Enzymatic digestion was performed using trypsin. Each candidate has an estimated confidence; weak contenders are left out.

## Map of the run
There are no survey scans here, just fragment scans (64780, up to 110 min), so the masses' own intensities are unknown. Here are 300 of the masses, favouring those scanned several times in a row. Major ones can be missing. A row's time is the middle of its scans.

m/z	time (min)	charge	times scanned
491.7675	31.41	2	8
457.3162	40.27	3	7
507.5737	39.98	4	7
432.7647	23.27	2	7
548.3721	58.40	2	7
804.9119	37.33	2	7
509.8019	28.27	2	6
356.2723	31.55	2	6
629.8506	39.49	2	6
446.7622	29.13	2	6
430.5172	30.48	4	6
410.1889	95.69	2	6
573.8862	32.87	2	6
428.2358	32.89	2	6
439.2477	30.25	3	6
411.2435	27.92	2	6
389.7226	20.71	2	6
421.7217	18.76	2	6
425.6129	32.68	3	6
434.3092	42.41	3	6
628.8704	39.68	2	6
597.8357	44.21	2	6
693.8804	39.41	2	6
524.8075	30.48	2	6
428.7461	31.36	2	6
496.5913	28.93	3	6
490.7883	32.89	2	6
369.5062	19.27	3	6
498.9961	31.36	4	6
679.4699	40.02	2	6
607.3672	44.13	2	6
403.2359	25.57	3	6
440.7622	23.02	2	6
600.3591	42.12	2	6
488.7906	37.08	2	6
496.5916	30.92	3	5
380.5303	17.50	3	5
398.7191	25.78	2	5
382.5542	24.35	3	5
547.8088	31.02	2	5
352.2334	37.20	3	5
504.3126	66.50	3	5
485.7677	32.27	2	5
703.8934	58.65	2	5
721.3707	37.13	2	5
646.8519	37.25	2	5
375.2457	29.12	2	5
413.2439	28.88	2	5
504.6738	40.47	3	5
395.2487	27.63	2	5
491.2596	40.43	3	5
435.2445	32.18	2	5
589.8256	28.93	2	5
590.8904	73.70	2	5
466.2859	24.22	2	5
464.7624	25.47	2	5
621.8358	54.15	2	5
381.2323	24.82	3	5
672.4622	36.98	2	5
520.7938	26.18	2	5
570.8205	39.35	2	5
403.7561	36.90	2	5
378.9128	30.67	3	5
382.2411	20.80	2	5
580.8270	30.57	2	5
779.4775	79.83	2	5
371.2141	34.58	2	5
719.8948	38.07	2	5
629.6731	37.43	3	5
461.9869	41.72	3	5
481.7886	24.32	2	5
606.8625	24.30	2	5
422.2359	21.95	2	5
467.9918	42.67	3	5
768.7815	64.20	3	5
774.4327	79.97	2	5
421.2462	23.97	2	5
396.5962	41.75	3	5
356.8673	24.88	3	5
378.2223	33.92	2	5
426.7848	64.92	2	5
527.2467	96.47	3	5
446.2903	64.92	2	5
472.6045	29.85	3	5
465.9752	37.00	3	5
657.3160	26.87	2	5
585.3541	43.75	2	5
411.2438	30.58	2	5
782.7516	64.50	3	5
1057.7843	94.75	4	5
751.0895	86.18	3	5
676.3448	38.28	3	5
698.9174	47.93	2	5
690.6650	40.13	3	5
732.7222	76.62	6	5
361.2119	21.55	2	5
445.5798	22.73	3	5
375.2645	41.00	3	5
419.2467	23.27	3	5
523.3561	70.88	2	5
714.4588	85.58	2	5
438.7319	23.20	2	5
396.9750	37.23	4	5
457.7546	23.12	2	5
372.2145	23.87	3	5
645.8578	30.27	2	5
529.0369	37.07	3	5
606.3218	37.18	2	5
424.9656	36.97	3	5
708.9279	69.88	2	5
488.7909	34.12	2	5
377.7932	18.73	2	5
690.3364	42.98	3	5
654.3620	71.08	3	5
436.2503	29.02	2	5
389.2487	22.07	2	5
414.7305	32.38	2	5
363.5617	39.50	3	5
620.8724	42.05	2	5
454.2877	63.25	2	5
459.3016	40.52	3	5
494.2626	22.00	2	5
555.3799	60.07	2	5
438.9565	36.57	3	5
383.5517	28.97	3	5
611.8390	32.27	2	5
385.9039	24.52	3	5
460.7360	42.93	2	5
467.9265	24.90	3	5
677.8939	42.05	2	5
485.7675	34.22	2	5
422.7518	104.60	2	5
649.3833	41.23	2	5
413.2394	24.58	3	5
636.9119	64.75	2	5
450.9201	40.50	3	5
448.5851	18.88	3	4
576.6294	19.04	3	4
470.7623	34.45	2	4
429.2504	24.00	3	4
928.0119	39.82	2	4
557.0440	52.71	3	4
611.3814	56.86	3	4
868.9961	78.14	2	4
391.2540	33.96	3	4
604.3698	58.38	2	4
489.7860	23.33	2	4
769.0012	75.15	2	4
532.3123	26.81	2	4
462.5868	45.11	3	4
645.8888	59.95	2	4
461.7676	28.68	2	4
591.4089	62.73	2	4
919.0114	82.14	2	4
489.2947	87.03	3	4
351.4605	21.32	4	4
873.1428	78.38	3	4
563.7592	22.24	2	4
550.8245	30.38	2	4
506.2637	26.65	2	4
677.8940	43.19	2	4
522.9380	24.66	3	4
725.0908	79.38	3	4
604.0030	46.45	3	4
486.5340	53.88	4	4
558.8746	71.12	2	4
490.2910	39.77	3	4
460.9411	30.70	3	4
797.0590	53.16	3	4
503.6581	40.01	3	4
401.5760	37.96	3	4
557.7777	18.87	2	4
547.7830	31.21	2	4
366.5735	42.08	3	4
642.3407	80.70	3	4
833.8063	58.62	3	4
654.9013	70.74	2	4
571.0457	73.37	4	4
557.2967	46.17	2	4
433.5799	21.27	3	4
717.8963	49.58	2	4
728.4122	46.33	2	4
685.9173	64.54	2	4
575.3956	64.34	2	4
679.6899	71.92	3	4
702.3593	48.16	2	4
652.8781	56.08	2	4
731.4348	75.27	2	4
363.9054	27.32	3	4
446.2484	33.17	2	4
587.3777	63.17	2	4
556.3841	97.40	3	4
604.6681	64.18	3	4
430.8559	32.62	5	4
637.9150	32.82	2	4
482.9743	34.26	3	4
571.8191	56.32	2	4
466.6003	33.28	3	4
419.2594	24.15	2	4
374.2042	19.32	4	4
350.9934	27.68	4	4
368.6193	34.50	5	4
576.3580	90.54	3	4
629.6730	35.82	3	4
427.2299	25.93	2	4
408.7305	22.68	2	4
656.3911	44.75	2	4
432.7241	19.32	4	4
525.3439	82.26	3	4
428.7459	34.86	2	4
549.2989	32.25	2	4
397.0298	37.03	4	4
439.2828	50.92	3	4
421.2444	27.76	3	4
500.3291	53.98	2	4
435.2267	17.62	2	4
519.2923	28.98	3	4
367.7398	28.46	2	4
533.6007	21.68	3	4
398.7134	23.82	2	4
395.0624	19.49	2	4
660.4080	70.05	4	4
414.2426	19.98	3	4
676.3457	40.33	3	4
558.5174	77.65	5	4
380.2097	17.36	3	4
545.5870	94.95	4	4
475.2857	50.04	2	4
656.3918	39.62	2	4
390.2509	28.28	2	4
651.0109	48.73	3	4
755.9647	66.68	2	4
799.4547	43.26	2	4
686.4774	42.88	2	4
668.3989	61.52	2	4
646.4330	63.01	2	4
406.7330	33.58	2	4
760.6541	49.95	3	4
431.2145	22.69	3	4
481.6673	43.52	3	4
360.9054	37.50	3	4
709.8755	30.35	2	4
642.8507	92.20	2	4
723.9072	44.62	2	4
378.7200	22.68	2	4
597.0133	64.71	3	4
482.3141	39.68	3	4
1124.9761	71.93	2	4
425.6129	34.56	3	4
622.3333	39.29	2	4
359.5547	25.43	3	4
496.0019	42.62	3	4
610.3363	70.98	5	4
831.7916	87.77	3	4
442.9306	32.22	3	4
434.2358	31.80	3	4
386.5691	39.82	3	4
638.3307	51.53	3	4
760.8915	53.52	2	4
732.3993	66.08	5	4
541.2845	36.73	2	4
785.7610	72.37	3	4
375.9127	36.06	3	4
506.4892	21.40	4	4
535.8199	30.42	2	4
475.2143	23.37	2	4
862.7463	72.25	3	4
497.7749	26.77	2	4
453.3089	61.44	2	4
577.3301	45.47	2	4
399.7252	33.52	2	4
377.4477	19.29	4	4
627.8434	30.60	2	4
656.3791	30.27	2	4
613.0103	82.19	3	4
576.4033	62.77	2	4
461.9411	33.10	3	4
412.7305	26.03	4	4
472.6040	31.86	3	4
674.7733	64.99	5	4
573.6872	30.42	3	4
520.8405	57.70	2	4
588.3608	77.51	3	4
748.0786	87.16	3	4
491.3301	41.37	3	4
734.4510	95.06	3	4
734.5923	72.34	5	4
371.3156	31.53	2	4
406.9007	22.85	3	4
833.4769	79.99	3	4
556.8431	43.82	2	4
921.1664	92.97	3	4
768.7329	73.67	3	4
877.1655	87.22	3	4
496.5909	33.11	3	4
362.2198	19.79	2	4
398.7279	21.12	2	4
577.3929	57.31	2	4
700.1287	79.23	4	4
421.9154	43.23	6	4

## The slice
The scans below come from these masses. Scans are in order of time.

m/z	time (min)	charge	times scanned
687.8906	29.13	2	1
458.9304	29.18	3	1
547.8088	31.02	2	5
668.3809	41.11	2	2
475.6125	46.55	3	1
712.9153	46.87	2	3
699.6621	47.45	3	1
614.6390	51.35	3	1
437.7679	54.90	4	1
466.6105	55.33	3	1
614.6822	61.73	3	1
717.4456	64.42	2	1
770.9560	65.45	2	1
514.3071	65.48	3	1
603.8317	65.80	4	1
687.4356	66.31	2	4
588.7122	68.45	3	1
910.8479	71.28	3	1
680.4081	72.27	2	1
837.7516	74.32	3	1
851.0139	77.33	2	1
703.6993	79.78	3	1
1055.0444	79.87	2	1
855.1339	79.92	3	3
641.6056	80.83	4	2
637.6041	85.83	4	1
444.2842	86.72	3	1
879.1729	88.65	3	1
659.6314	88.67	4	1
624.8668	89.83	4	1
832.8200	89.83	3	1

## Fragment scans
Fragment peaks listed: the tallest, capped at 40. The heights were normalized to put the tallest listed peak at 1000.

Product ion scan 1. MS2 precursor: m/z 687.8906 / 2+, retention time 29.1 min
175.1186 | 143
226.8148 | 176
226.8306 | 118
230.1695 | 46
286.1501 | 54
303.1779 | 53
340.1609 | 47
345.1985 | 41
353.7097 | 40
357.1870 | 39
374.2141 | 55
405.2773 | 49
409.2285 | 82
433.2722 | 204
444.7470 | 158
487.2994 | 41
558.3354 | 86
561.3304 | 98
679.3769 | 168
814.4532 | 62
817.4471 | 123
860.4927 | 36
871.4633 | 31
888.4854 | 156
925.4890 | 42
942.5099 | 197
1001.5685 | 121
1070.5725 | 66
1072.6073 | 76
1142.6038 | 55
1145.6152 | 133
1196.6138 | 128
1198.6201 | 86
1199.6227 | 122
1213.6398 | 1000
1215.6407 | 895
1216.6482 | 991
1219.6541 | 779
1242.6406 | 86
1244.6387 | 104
Peptide: [+304.2071]-QQQQALAQR
Confidence: confident
Fragment matches:
y1 175.12
y2 303.18
y3 374.21
y4 487.30
y5 558.34
y7 814.45
y8 942.51
b1 433.27
b2 561.33
b4 817.45
b5 888.49
b6 1001.57
b7 1072.61
y2-NH3 286.15
y3-NH3 357.19
y8-NH3 925.49
b5-NH3 871.46
a1 405.28
a5 860.49
parent-NH3++ 679.38

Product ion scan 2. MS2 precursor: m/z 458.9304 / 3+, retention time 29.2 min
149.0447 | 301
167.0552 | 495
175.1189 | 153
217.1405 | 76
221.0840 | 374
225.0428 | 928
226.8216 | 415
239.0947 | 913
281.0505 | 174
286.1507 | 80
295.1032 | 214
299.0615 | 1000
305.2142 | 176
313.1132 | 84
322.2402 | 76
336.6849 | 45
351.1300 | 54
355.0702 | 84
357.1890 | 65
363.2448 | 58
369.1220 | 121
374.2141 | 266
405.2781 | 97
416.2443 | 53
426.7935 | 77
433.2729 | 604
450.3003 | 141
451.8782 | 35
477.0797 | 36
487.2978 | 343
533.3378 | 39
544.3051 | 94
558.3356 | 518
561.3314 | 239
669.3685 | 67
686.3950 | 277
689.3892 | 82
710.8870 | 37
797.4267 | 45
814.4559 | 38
The same neutral mass as scan 1, in a different charge state and at about the same time. Shared peaks include that scan's b1, b2, y1, y3, y4, y5 and y7.
Peptide: [+304.2071]-QQQQALAQR
Confidence: confident
Fragment matches:
y1 175.12
y3 374.21
y4 487.30
y5 558.34
y6 686.40
y7 814.46
b1 433.27
b2 561.33
b3 689.39
y2-NH3 286.15
y3-NH3 357.19
y6-NH3 669.37
y7-NH3 797.43
b2-NH3 544.31
a1 405.28
a2 533.34
cleaved tag 305.21

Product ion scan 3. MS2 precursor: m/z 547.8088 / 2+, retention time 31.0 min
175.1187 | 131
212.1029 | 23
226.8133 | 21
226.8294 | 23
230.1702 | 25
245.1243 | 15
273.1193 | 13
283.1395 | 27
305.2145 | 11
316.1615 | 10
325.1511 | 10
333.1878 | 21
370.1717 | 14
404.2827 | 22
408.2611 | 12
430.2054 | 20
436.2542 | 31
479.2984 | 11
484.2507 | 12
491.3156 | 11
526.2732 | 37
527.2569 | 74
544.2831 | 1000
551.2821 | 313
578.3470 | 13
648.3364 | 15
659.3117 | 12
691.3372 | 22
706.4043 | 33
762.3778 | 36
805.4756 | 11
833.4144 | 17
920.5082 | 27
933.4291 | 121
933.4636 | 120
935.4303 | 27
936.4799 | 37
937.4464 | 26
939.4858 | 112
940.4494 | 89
Peptide: [+304.2071]-VSSQVDR
Confidence: probable
Fragment matches:
y1 175.12
y6 691.34
b1 404.28
b2 491.32
b3 578.35
b4 706.40
b5 805.48
b6 920.51
y2-NH3 273.12
cleaved tag 305.21
Looks chimeric with: [+304.2071]-MDPNASR [z=2] - y3 333.19, y5 544.28, b2 551.28, b3 648.34, y6 659.31, b4 762.38, b5 833.41

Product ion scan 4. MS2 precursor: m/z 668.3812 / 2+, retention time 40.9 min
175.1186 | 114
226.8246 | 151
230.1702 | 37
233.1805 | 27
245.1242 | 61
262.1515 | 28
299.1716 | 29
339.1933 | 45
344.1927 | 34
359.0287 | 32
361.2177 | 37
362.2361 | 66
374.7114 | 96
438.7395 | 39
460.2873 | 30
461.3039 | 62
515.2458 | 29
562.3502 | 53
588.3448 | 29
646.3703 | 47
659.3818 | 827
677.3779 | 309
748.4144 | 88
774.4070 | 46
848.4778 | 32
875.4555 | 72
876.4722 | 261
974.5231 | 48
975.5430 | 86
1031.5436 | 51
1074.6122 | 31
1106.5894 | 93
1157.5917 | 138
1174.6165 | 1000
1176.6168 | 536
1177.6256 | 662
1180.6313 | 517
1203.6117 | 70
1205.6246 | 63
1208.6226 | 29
Peptide: [+304.2071]-GVTDAQVVSR
Confidence: confident
Fragment matches:
y1 175.12
y2 262.15
y3 361.22
y4 460.29
y5 588.34
y6 659.38
y7 774.41
y8 875.46
y9 974.52
b1 362.24
b2 461.30
b3 562.35
b4 677.38
b5 748.41
b6 876.47
b7 975.54
b8 1074.61
y2-NH3 245.12
y3-NH3 344.19
a6 848.48
internal AQV 299.17

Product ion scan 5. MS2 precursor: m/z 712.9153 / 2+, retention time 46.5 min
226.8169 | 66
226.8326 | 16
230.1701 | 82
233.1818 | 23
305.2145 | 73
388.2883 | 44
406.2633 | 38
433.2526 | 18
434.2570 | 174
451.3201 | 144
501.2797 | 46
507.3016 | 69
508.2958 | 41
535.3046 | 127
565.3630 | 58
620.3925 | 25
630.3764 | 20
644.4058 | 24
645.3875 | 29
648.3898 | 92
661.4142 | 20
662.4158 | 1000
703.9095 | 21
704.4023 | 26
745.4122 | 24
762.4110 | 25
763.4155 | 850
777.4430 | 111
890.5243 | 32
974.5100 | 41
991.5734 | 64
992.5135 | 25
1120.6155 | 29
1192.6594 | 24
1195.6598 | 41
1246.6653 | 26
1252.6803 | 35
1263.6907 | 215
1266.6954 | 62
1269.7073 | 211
Peptide: [+304.2071]-ETLDPNK[+304.2071]
Confidence: confident
Fragment matches:
y1 451.32
y2 565.36
y3 662.42
y4 777.44
y5 890.52
y6 991.57
b1 434.26
b2 535.30
b3 648.39
b4 763.42
b6 974.51
y3-H2O 644.41
y3-NH3 645.39
b3-H2O 630.38
b4-H2O 745.41
a1 406.26
a3 620.39
parent-H2O++ 703.91
parent-NH3++ 704.40
cleaved tag 305.21

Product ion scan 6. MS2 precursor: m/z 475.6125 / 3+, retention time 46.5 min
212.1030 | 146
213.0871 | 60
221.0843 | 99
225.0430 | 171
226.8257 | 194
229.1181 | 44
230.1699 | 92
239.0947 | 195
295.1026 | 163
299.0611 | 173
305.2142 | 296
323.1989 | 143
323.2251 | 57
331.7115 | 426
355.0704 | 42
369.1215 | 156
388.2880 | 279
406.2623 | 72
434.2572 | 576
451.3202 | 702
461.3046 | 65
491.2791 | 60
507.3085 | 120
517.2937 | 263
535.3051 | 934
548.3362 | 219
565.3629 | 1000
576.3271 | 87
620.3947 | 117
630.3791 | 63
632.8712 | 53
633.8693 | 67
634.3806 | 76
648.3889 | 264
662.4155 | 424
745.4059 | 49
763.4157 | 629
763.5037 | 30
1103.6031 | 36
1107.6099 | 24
Same neutral mass as scan 5, at another charge and at about the same time. Shared peaks include that scan's b1, b2, b3, b4, y1, y2 and y3.
Peptide: [+304.2071]-ETLDPNK[+304.2071]
Confidence: confident
Fragment matches:
y1 451.32
y2 565.36
y3 662.42
y3++ 331.71
b1 434.26
b2 535.31
b3 648.39
b4 763.42
y2-NH3 548.34
y3-NH3++ 323.20
b2-H2O 517.29
b3-H2O 630.38
b4-H2O 745.41
a1 406.26
a2 507.31
a3 620.39
internal PN 212.10
internal DP 213.09
internal LD 229.12
cleaved tag 305.21

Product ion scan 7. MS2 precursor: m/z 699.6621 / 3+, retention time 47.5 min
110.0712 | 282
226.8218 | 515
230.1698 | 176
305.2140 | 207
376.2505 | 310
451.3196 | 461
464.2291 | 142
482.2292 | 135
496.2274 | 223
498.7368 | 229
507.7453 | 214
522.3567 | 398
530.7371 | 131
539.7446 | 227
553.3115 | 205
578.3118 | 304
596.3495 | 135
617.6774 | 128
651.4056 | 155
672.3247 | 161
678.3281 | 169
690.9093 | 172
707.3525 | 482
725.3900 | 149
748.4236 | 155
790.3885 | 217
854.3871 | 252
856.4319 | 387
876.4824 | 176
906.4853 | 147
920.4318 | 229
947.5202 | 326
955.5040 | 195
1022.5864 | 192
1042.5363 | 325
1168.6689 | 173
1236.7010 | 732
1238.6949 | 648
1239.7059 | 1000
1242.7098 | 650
Peptide: [+304.2071]-TGDEM[+15.9949]HSVMEAGPM[+15.9949]LR
Confidence: possible
Other contenders: [+304.2071]-TGDEM[+15.9949]HSVM[+15.9949]EAGPMLR [unlikely]
Fragment matches (best match):
y8 920.43
b3 578.31
b4 707.35
b5 854.39
b6++ 496.23
b7++ 539.74
y6-CH4SO 596.35
y7-CH4SO 725.39
y8-CH4SO 856.43
y9-CH4SO 955.50
y10-CH4SO 1042.54
b5-CH4SO 790.39
b7-H2O++ 530.74
parent-CH4SO+++ 678.33
immonium H 110.07
cleaved tag 305.21

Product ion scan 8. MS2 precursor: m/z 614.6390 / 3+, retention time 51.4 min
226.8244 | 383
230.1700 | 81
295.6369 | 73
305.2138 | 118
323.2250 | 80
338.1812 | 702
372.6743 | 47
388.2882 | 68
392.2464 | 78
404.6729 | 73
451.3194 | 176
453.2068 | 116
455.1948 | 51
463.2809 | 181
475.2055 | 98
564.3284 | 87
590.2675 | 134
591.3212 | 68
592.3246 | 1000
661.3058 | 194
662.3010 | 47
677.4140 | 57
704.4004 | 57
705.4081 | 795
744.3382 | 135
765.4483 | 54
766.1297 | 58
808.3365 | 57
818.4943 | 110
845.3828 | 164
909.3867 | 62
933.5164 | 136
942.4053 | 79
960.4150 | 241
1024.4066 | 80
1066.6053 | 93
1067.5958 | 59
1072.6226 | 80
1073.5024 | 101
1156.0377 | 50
Peptide: [+304.2071]-SAELLDTM[+15.9949]AHDYR
Confidence: confident
Fragment matches:
y2 338.18
y3 453.21
y4 590.27
y4++ 295.64
y5 661.31
y6 808.34
y6++ 404.67
y7 909.39
y7++ 455.19
y8 1024.41
b1 392.25
b2 463.28
b3 592.32
b4 705.41
b5 818.49
b6 933.52
y6-CH4SO 744.34
y6-CH4SO++ 372.67
y7-CH4SO 845.38
y8-CH4SO 960.42
y9-CH4SO 1073.50
a3 564.33
a4 677.41
cleaved tag 305.21

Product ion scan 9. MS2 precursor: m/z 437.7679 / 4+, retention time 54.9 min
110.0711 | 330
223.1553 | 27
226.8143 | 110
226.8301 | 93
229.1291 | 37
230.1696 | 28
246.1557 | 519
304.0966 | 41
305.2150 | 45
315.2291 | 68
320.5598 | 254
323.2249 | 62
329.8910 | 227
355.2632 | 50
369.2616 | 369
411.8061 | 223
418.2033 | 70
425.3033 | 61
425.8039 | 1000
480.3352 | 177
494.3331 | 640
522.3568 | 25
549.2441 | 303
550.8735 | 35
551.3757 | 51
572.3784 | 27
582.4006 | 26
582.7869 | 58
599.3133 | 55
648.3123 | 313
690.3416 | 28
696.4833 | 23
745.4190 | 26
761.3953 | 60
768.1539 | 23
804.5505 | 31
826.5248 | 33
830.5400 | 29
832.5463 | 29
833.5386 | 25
Peptide: [+304.2071]-K[+304.2071]IHLVMGDAR
Confidence: confident
Fragment matches:
y2 246.16
y4 418.20
y5 549.24
y6 648.31
y7 761.40
b1++ 369.26
b2++ 425.80
b3++ 494.33
b3+++ 329.89
b4++ 550.87
y2-NH3 229.13
internal MGD 304.10
immonium H 110.07
cleaved tag 305.22

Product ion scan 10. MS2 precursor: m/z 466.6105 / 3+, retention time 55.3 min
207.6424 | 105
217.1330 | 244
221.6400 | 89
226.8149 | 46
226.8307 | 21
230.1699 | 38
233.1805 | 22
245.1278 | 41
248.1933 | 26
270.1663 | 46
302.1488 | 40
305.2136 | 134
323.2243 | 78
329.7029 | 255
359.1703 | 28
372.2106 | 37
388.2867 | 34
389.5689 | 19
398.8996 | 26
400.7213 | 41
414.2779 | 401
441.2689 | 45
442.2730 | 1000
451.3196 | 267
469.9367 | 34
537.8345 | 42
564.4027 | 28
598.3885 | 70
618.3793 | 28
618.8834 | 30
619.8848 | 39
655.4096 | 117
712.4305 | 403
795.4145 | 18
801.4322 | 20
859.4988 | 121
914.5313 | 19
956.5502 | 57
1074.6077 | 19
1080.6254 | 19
Peptide: [+304.2071]-HPFGGFK[+304.2071]
Confidence: confident
Fragment matches:
y1 451.32
y2 598.39
y3 655.41
y4 712.43
y5 859.50
y6 956.55
b1 442.27
b1++ 221.64
b2++ 270.17
b4++ 372.21
b5++ 400.72
a1 414.28
internal PF-CO 217.13
internal PF 245.13
internal PFG 302.15
internal PFGG 359.17
cleaved tag 305.21

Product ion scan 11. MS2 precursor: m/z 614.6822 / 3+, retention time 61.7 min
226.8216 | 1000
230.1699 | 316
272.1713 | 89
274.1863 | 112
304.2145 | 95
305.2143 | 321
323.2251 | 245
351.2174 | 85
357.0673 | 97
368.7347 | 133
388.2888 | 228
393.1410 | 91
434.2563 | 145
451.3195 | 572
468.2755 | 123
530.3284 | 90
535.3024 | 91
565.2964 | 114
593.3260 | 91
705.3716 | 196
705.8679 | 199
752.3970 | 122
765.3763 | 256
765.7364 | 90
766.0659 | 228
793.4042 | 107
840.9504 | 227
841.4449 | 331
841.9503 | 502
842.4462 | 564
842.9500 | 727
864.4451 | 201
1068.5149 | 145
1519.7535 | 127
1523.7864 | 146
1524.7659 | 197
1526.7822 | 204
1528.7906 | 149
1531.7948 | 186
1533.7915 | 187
Peptide: [+304.2071]-EMAEVLEERK[+304.2071]
Confidence: confident
Fragment matches:
y1 451.32
y2++ 304.21
y3++ 368.73
b1 434.26
b2 565.30
b4 765.38
b5 864.45
y6-H2O++ 530.33
cleaved tag 305.21

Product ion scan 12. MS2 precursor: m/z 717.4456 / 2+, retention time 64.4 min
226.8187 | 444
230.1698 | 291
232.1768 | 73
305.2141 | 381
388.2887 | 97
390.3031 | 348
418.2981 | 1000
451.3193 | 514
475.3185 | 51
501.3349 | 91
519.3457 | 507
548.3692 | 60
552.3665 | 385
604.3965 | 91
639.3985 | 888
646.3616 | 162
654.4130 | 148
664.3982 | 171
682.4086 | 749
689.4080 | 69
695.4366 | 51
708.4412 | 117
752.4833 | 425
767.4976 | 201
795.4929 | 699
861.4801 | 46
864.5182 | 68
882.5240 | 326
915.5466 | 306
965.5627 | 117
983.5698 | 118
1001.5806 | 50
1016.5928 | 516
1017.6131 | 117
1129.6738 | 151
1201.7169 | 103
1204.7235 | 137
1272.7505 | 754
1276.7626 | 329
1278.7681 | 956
Peptide: [+304.2071]-LTYISTK[+304.2071]
Confidence: confident
Fragment matches:
y1 451.32
y2 552.37
y3 639.40
y4 752.48
y5 915.55
y6 1016.59
b1 418.30
b2 519.35
b3 682.41
b4 795.49
b5 882.52
b6 983.57
b2-H2O 501.33
b3-H2O 664.40
b5-H2O 864.52
b6-H2O 965.56
a1 390.30
a3 654.41
a4 767.50
parent-H2O++ 708.44
cleaved tag 305.21

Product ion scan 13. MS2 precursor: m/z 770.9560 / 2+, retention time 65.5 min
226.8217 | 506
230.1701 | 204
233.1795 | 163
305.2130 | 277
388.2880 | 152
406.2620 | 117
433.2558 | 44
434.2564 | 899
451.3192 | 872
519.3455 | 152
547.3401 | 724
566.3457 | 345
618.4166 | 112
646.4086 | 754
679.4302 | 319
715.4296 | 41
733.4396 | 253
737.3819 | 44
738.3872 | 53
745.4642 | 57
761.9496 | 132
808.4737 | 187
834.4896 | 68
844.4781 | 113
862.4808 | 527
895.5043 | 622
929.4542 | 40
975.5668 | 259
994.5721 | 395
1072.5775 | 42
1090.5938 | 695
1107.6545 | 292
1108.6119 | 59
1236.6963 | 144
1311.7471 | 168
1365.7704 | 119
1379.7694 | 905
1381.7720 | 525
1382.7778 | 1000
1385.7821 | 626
Peptide: [+304.2071]-EIVSELDK[+304.2071]
Confidence: confident
Fragment matches:
y1 451.32
y2 566.35
y3 679.43
y4 808.47
y5 895.50
y6 994.57
y7 1107.65
b1 434.26
b2 547.34
b3 646.41
b4 733.44
b5 862.48
b6 975.57
b7 1090.59
b4-H2O 715.43
b5-H2O 844.48
b7-H2O 1072.58
a1 406.26
a2 519.35
a3 618.42
a5 834.49
parent-H2O++ 761.95
cleaved tag 305.21

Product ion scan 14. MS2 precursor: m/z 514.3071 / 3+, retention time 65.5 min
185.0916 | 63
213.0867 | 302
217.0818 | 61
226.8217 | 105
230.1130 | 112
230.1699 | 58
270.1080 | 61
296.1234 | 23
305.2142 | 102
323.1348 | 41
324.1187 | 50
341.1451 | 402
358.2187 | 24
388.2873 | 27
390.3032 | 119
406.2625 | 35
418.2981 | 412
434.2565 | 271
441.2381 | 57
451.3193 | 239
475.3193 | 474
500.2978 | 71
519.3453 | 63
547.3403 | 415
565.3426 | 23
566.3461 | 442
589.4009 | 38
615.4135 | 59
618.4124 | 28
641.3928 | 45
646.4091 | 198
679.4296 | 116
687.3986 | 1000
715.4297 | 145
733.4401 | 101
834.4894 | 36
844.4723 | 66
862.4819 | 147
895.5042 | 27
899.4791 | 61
Same neutral mass as scan 13, at another charge and at about the same time. The peaks in common include scan 13's b2, b3, b4, b5, y1, y2, y3 and y5.
Peptide: [+304.2071]-EIVSELDK[+304.2071]
Confidence: confident
Fragment matches:
y1 451.32
y2 566.35
y3 679.43
y5 895.50
b1 434.26
b2 547.34
b3 646.41
b4 733.44
b5 862.48
b4-H2O 715.43
b5-H2O 844.47
a1 406.26
a2 519.35
a3 618.41
a5 834.49
cleaved tag 305.21

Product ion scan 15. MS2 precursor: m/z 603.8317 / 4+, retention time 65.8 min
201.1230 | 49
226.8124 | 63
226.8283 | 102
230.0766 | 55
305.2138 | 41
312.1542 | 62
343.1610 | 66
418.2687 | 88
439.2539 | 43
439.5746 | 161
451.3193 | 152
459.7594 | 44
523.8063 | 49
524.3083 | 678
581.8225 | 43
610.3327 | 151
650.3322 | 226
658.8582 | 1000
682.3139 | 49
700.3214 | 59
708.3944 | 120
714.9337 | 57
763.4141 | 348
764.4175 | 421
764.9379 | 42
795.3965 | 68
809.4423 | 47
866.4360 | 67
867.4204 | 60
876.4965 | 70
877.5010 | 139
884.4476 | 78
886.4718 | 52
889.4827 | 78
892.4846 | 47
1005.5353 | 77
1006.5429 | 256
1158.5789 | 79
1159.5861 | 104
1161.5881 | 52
Peptide: NDLQGATLAIVPGDPDRVEK[+304.2071]
Confidence: confident
Fragment matches:
y1 451.32
y4++ 418.27
y6++ 524.31
y7++ 581.82
y8++ 610.33
y9++ 658.86
y9+++ 439.57
y10++ 708.39
y11++ 764.94
b2 230.08
b3 343.16
b7 700.32
b9 884.45
b7-H2O 682.31
b8-H2O 795.40
b9-H2O 866.44
b9-NH3 867.42
cleaved tag 305.21

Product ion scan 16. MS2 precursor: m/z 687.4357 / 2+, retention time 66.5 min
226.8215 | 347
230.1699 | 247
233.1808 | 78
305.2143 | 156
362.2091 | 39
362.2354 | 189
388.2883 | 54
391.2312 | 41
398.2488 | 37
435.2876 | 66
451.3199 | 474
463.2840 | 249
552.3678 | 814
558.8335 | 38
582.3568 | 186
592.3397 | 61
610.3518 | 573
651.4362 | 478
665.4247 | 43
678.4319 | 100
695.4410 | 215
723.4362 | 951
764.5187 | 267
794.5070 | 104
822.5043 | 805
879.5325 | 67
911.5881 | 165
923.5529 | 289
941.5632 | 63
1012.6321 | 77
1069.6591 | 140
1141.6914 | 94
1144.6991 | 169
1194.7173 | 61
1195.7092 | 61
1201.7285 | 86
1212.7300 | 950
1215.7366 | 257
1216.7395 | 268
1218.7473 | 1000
Peptide: [+304.2071]-GTFLVTK[+304.2071]
Confidence: confident
Fragment matches:
y1 451.32
y2 552.37
y3 651.44
y4 764.52
y5 911.59
y6 1012.63
b1 362.24
b2 463.28
b3 610.35
b4 723.44
b5 822.50
b6 923.55
b3-H2O 592.34
a2 435.29
a3 582.36
a4 695.44
a5 794.51
parent-H2O++ 678.43
internal TFL 362.21
cleaved tag 305.21

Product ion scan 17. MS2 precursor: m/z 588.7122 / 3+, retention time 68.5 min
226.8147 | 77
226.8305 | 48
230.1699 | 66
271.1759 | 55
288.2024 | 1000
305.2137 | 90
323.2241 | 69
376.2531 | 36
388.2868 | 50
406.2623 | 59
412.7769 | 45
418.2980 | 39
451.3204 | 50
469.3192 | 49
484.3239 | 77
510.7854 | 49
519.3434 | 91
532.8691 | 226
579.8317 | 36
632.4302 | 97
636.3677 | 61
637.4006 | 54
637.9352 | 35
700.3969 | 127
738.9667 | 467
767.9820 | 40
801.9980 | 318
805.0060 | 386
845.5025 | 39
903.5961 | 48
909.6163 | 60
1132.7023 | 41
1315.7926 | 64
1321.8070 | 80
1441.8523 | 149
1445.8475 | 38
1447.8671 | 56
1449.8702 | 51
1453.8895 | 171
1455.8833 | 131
Peptide: [+304.2071]-TLIK[+304.2071]PISDLR
Confidence: confident
Fragment matches:
y2 288.20
y6 700.40
y7 1132.70
b1 406.26
b2 519.34
b3 632.43
b4++ 532.87
b6++ 637.94
b8++ 738.97
y2-NH3 271.18
cleaved tag 305.21

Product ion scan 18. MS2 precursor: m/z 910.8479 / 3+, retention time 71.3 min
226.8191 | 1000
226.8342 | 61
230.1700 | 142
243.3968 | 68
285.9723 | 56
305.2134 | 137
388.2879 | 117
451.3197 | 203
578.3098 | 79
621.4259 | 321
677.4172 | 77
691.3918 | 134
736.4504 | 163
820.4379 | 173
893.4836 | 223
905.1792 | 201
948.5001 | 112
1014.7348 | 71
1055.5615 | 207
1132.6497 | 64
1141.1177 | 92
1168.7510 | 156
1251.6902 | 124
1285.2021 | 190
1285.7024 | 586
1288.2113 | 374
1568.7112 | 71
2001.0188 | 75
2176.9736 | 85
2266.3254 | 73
Peptide: [+304.2071]-SGEIEQESAEVVK[+304.2071]DGLK[+304.2071]
Confidence: confident
Fragment matches:
y1 451.32
y3 621.43
y4 736.45
y5 1168.75
b3 578.31
b4 691.39
b5 820.44
b6 948.50
b14++ 1055.56
parent-NH3+++ 905.18
cleaved tag 305.21

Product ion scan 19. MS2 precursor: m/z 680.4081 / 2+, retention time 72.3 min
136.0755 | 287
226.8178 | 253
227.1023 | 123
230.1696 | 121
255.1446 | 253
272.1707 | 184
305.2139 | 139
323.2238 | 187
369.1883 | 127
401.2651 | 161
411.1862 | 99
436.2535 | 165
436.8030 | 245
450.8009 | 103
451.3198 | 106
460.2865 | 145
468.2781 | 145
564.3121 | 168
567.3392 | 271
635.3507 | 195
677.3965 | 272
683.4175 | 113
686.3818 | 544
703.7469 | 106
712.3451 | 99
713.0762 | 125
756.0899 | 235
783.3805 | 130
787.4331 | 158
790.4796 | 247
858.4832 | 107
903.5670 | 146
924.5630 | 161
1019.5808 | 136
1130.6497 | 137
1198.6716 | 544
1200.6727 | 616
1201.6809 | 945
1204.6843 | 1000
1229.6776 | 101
Peptide: [+304.2071]-MQILLANPR
Confidence: confident
Fragment matches:
y2 272.17
y6 683.42
y8 924.56
b1 436.25
b2 564.31
b3 677.40
b4 790.48
b5 903.57
y2-NH3 255.14
y3-NH3 369.19
cleaved tag 305.21

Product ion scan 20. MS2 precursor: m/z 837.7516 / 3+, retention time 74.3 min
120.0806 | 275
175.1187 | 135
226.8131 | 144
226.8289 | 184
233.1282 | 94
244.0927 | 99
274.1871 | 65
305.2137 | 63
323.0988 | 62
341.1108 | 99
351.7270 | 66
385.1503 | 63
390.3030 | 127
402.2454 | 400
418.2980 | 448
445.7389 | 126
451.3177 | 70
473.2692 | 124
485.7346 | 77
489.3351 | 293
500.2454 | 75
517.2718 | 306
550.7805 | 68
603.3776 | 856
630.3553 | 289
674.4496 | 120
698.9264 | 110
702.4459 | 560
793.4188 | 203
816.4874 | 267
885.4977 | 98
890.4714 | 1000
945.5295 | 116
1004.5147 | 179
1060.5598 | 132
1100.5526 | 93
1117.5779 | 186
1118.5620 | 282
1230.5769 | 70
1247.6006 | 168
Peptide: [+304.2071]-IANVNEDGFENNPYLDQVR
Confidence: confident
Fragment matches:
y1 175.12
y2 274.19
y3 402.25
y4 517.27
y5 630.36
y6 793.42
y7 890.47
y7++ 445.74
y8 1004.51
y9 1118.56
y10 1247.60
b1 418.30
b2 489.34
b3 603.38
b4 702.45
b5 816.49
b6 945.53
b7 1060.56
b8 1117.58
y4-NH3 500.25
y9-H2O++ 550.78
y10-NH3 1230.58
b8-NH3 1100.55
a1 390.30
a4 674.45
internal NE 244.09
immonium F 120.08
cleaved tag 305.21

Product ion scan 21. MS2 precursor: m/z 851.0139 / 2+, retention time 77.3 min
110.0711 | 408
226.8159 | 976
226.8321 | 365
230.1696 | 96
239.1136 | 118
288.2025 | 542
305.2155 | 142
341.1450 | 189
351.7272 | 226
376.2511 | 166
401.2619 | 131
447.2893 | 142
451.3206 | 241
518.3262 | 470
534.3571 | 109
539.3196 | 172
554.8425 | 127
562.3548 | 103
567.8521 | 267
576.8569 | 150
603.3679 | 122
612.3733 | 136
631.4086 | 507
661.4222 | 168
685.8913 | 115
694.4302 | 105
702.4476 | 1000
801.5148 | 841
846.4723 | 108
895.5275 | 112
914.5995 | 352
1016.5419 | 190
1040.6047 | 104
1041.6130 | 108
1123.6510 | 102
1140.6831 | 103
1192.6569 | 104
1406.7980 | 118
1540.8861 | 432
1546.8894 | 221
Peptide: [+304.2071]-GSIVSFINQK[+304.2071]
Confidence: probable
Fragment matches:
y1 451.32
y6 1040.60
b3 562.35
b4 661.42
b6 895.53
a3 534.36
cleaved tag 305.22
y6 13C 1041.61
Looks chimeric with: [+304.2071]-AAAIAVIHTAM[+15.9949]PAGDVWTIDQNK[+304.2071]DLR [z=4] - y2 288.20, b2 447.29, b3 518.33, b4 631.41, b5 702.45, b6 801.51, b7 914.60, y7 1192.66, y9 1406.80

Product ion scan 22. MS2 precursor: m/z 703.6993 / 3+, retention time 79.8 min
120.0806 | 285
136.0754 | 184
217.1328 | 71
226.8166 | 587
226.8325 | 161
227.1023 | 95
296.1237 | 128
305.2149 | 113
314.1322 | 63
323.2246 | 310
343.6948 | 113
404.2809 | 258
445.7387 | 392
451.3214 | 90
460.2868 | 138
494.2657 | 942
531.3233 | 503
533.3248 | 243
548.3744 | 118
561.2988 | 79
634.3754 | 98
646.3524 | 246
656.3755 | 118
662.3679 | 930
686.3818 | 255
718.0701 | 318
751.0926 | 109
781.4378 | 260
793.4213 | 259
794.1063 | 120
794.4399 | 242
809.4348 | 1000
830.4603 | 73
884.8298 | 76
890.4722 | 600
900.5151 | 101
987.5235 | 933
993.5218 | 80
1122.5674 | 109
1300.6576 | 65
Peptide: [+304.2071]-VEEFPSEPPFDGVISR
Confidence: confident
Fragment matches:
y5 531.32
y6 646.35
y7 793.42
y8 890.47
y8++ 445.74
y9 987.52
y9++ 494.27
y12 1300.66
b1 404.28
b2 533.32
b3 662.37
b4 809.43
b6 993.52
b7 1122.57
a3 634.38
a4 781.44
internal EP 227.10
internal PSE-H2O 296.12
internal PSE 314.13
immonium F 120.08
cleaved tag 305.21

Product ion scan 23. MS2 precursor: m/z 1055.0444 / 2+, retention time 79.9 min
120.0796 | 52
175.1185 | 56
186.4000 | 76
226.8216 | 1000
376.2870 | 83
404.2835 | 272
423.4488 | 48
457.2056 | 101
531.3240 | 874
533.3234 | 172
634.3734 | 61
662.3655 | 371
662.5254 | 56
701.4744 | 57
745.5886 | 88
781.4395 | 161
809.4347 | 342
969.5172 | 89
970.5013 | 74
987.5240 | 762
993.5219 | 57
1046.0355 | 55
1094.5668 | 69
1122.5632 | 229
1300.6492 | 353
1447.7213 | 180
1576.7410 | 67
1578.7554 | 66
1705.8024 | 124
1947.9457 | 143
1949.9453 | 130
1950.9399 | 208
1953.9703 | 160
Same neutral mass as scan 22, at another charge and at about the same time. The peaks in common include that scan's b2, b3, b4, b6, b7, y5, y9 and y12.
Peptide: [+304.2071]-VEEFPSEPPFDGVISR
Confidence: confident
Fragment matches:
y1 175.12
y5 531.32
y9 987.52
y12 1300.65
y13 1447.72
y15 1705.80
b1 404.28
b2 533.32
b3 662.37
b4 809.43
b6 993.52
b7 1122.56
b11 1578.76
y9-H2O 969.52
y9-NH3 970.50
a1 376.29
a3 634.37
a4 781.44
a7 1094.57
parent-H2O++ 1046.04
internal PPFD 457.21
immonium F 120.08

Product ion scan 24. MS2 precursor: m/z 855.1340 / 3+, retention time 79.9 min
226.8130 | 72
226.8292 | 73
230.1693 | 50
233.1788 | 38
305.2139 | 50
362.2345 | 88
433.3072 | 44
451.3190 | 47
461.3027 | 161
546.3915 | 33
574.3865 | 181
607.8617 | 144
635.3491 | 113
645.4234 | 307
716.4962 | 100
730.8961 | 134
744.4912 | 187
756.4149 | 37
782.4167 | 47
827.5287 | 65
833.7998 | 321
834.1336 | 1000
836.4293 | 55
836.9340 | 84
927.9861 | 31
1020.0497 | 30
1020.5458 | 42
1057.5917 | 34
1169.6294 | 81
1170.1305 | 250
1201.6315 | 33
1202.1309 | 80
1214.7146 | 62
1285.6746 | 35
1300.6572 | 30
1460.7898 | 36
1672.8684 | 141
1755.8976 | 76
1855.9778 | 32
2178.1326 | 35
Peptide: [+304.2071]-GVLAVM[+15.9949]PDMDK[+304.2071]FPYTVR
Confidence: confident
Fragment matches:
y5 635.35
y6 782.42
y7 1214.71
y7++ 607.86
y9 1460.79
y9++ 730.90
y11 1672.87
y11++ 836.93
b1 362.23
b2 461.30
b3 574.39
b4 645.42
b5 744.49
y12-CH4SO 1755.90
b6-CH4SO 827.53
b10-CH4SO 1285.67
a2 433.31
a3 546.39
a5 716.50
parent-CH4SO+++ 833.80
cleaved tag 305.21

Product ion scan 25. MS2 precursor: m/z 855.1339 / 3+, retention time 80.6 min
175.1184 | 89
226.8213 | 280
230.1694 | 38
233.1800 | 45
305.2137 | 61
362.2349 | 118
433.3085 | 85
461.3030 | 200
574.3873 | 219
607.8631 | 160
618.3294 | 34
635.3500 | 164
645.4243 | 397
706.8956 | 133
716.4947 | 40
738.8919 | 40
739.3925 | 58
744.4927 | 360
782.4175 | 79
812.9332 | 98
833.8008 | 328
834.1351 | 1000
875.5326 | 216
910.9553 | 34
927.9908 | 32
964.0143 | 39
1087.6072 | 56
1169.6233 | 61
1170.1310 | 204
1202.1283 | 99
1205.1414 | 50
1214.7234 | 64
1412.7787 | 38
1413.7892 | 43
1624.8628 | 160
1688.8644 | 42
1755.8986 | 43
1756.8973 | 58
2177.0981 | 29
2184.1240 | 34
The same precursor as scan 24. A modification may sit on another residue here, which would move the fragments between the two sites. Recurring here: scan 24's b2, b3, b4, b5, y5, y6, y7 and y7++.
Peptide: [+304.2071]-GVLAVMPDM[+15.9949]DK[+304.2071]FPYTVR
Confidence: confident
Fragment matches:
y1 175.12
y5 635.35
y6 782.42
y7 1214.72
y7++ 607.86
y9++ 738.89
y11 1688.86
b1 362.23
b2 461.30
b3 574.39
b4 645.42
b5 744.49
b6 875.53
b8 1087.61
y5-NH3 618.33
y9-CH4SO 1412.78
y9-CH4SO++ 706.90
y11-CH4SO 1624.86
y12-CH4SO 1755.90
a2 433.31
a5 716.49
parent-CH4SO+++ 833.80
cleaved tag 305.21
y9++ 13C 739.39
y9-CH4SO 13C 1413.79
y12-CH4SO 13C 1756.90

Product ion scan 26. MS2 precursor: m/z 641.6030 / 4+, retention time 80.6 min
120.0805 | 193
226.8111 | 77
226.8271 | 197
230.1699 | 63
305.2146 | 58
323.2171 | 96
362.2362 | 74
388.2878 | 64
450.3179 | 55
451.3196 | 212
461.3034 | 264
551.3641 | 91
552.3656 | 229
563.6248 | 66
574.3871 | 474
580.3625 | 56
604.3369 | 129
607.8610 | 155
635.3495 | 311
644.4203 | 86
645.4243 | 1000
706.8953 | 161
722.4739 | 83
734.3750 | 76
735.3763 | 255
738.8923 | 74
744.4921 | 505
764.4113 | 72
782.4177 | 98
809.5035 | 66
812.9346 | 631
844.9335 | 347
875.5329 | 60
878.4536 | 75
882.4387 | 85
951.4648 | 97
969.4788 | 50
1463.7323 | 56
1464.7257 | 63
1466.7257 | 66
The same neutral mass as scan 24, in a different charge state. A modification may sit on another residue here, which would move the fragments between the two sites. Shared peaks include scan 24's b1, b2, b3, b4, b5, y5, y6 and y7++.
Peptide: [+304.2071]-GVLAVMPDM[+15.9949]DK[+304.2071]FPYTVR
Confidence: confident
Fragment matches:
y5 635.35
y6 782.42
y7++ 607.86
y9++ 738.89
y11++ 844.93
y11+++ 563.62
b1 362.24
b2 461.30
b3 574.39
b4 645.42
b5 744.49
b6 875.53
y6-H2O 764.41
y9-CH4SO++ 706.90
y11-CH4SO++ 812.93
immonium F 120.08
cleaved tag 305.21
Looks chimeric with: [+304.2071]-QNGMFSFSGLTK[+304.2071] [z=3] - y1 451.32, y2 552.37, b3 604.34, y4 722.47, b4 735.38, y5 809.50, b5 882.44, b6 969.48

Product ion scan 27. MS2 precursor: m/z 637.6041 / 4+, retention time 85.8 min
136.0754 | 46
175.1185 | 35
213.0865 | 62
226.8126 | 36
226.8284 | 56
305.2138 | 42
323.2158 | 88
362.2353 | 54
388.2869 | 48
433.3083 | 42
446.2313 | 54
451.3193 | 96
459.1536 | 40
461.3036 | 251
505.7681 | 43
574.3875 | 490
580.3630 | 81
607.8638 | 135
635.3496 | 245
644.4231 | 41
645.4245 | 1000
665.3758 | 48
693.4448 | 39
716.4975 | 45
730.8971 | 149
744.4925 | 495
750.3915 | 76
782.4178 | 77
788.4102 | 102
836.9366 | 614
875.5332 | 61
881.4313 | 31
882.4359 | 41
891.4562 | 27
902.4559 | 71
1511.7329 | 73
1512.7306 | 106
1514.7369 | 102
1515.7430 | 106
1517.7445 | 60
Relative to scan 25, the neutral mass is about 15.99 Da lighter. Shared peaks include that scan's b3, b4, b5, b6, y1, y5, y6 and y7++. Moved by the same mass, divided by the ion's charge: that scan's y9++ to 730.90.
Peptide: [+304.2071]-GVLAVMPDMDK[+304.2071]FPYTVR
Confidence: confident
Fragment matches:
y1 175.12
y5 635.35
y6 782.42
y7++ 607.86
y8++ 665.38
y9++ 730.90
y10++ 788.41
y11++ 836.94
y12++ 902.46
b1 362.24
b2 461.30
b3 574.39
b4 645.42
b5 744.49
b6 875.53
a2 433.31
a5 716.50
internal PD 213.09
internal PDMD 459.15
internal PDMDK[+304.2071] 891.46
immonium Y 136.08
cleaved tag 305.21

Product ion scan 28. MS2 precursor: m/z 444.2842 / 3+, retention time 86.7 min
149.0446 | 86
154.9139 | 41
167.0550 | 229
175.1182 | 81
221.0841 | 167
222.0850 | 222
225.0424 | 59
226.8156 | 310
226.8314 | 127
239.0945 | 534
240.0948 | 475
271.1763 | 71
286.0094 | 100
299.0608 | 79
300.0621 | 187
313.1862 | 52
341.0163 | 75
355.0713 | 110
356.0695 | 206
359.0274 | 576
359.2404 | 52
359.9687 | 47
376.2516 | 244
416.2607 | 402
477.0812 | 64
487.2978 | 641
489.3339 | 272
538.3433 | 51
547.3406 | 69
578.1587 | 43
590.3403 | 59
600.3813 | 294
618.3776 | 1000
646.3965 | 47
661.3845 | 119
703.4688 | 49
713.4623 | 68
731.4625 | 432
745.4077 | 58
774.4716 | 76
Peptide: [+304.2071]-AIEIIAGALR
Confidence: confident
Fragment matches:
y1 175.12
y3 359.24
y4 416.26
y5 487.30
y6 600.38
y7 713.46
b1 376.25
b2 489.33
b3 618.38
b4 731.46
y2-NH3 271.18
a4 703.47
internal IAGA 313.19

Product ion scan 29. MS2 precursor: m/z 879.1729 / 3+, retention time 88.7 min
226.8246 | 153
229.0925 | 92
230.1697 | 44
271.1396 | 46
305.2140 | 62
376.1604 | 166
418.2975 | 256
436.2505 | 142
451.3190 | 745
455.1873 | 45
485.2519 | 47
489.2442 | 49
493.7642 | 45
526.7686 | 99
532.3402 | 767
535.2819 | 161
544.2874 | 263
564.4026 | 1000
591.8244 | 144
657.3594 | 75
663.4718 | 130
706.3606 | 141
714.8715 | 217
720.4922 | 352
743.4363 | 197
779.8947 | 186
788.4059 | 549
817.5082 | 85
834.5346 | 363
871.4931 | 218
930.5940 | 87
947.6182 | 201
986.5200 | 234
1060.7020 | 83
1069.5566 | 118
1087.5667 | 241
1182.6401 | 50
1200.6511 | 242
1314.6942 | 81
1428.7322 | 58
Peptide: [+304.2071]-LNPNQDTINNFLLNGVIK[+304.2071]
Confidence: confident
Fragment matches:
y1 451.32
y2 564.40
y3 663.47
y4 720.49
y5 834.53
y6 947.62
y7 1060.70
b1 418.30
b2 532.34
b4 743.44
b5 871.49
b6 986.52
b7 1087.57
b8 1200.65
b9 1314.69
b10 1428.73
y5-NH3 817.51
y6-NH3 930.59
b7-H2O 1069.56
b8-H2O 1182.64
internal NN 229.09
internal NGV 271.14
internal NNF 376.16
internal PNQD 455.19
internal INNF 489.24
cleaved tag 305.21

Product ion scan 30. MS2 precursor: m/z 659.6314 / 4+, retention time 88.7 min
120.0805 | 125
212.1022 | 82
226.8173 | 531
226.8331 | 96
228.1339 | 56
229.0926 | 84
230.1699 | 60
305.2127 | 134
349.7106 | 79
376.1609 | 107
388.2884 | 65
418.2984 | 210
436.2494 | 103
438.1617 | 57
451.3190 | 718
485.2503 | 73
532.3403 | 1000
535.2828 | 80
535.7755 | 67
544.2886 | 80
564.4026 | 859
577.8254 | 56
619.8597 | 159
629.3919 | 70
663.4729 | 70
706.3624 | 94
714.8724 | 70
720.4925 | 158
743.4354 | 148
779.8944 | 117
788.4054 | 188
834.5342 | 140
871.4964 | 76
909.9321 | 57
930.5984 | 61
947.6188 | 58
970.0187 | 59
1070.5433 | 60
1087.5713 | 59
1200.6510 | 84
Same neutral mass as scan 29, in a different charge state and at about the same time. The peaks in common include that scan's b7, b8, y1, y2, y3, y4, y5 and y6.
Peptide: [+304.2071]-LNPNQDTINNFLLNGVIK[+304.2071]
Confidence: confident
Fragment matches:
y1 451.32
y2 564.40
y3 663.47
y4 720.49
y5 834.53
y6 947.62
b1 418.30
b2 532.34
b3 629.39
b4 743.44
b5 871.50
b7 1087.57
b8 1200.65
y6-NH3 930.60
b7-NH3 1070.54
internal NP 212.10
internal IN 228.13
internal NN 229.09
internal NNF 376.16
immonium F 120.08
cleaved tag 305.21

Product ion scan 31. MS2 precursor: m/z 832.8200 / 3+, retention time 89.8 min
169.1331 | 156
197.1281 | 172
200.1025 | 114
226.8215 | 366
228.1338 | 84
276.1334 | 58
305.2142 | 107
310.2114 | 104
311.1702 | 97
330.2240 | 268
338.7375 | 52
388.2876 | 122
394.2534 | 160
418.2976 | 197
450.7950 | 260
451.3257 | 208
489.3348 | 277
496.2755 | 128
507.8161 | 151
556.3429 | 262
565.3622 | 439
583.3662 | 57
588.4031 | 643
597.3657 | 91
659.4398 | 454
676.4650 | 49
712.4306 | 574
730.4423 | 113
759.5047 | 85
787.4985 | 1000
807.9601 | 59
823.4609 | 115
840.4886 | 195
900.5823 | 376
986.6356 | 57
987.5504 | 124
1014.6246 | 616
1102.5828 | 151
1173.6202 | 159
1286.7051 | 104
Peptide: [+304.2071]-IAVAQINPVLADFQFNK[+304.2071]
Confidence: confident
Fragment matches:
y2 565.36
y3 712.43
y4 840.49
y5 987.55
y6 1102.58
y7 1173.62
y8 1286.71
b1 418.30
b2 489.33
b3 588.40
b4 659.44
b5 787.50
b6 900.58
b7 1014.62
y4-NH3 823.46
a5 759.50
a7 986.64
internal PV-CO 169.13
internal PV 197.13
internal AQ 200.10
internal IN 228.13
internal FQ 276.13
internal PVL 310.21
internal NPV 311.17
internal PVLAD 496.28
cleaved tag 305.21

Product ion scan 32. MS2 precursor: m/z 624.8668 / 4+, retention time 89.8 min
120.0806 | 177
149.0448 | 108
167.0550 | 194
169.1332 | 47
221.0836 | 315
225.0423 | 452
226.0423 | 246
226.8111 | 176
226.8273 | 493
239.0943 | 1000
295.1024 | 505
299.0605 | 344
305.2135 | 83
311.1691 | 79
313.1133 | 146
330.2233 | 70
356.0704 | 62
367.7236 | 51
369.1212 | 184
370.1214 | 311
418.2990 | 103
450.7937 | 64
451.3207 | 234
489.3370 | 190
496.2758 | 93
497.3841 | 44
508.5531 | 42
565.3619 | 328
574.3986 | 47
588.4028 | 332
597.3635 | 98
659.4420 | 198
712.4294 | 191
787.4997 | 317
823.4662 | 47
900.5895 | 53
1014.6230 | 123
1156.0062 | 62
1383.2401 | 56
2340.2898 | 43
Same neutral mass as scan 31, in a different charge state and at about the same time. The peaks in common include that scan's b2, b3, b4, b5, b6, b7, y2 and y3.
Peptide: [+304.2071]-IAVAQINPVLADFQFNK[+304.2071]
Confidence: confident
Fragment matches:
y1 451.32
y2 565.36
y3 712.43
b1 418.30
b2 489.34
b3 588.40
b4 659.44
b5 787.50
b6 900.59
b7 1014.62
y4-NH3 823.47
internal NPV 311.17
internal PVLAD 496.28
immonium F 120.08
cleaved tag 305.21

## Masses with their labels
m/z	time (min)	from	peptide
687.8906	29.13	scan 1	[+304.2071]-QQQQALAQR
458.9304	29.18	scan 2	[+304.2071]-QQQQALAQR
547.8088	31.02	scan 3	[+304.2071]-VSSQVDR
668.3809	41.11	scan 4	[+304.2071]-GVTDAQVVSR
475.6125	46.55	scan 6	[+304.2071]-ETLDPNK[+304.2071]
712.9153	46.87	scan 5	[+304.2071]-ETLDPNK[+304.2071]
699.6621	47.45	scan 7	[+304.2071]-TGDEM[+15.9949]HSVMEAGPM[+15.9949]LR (site uncertain)
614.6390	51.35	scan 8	[+304.2071]-SAELLDTM[+15.9949]AHDYR
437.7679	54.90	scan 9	[+304.2071]-K[+304.2071]IHLVMGDAR
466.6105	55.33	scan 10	[+304.2071]-HPFGGFK[+304.2071]
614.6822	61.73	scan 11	[+304.2071]-EMAEVLEERK[+304.2071]
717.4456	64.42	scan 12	[+304.2071]-LTYISTK[+304.2071]
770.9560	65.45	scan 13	[+304.2071]-EIVSELDK[+304.2071]
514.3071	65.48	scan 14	[+304.2071]-EIVSELDK[+304.2071]
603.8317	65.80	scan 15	NDLQGATLAIVPGDPDRVEK[+304.2071]
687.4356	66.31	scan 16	[+304.2071]-GTFLVTK[+304.2071]
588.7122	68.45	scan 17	[+304.2071]-TLIK[+304.2071]PISDLR
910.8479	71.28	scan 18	[+304.2071]-SGEIEQESAEVVK[+304.2071]DGLK[+304.2071]
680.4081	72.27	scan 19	[+304.2071]-MQILLANPR
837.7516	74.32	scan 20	[+304.2071]-IANVNEDGFENNPYLDQVR
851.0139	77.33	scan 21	[+304.2071]-GSIVSFINQK[+304.2071]
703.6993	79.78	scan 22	[+304.2071]-VEEFPSEPPFDGVISR
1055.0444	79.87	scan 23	[+304.2071]-VEEFPSEPPFDGVISR
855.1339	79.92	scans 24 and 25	[+304.2071]-GVLAVMPDM[+15.9949]DK[+304.2071]FPYTVR
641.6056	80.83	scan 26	[+304.2071]-GVLAVMPDM[+15.9949]DK[+304.2071]FPYTVR
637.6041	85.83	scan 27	[+304.2071]-GVLAVMPDMDK[+304.2071]FPYTVR
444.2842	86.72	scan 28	[+304.2071]-AIEIIAGALR
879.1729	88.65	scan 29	[+304.2071]-LNPNQDTINNFLLNGVIK[+304.2071]
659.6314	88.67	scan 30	[+304.2071]-LNPNQDTINNFLLNGVIK[+304.2071]
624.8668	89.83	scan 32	[+304.2071]-IAVAQINPVLADFQFNK[+304.2071]
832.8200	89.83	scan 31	[+304.2071]-IAVAQINPVLADFQFNK[+304.2071]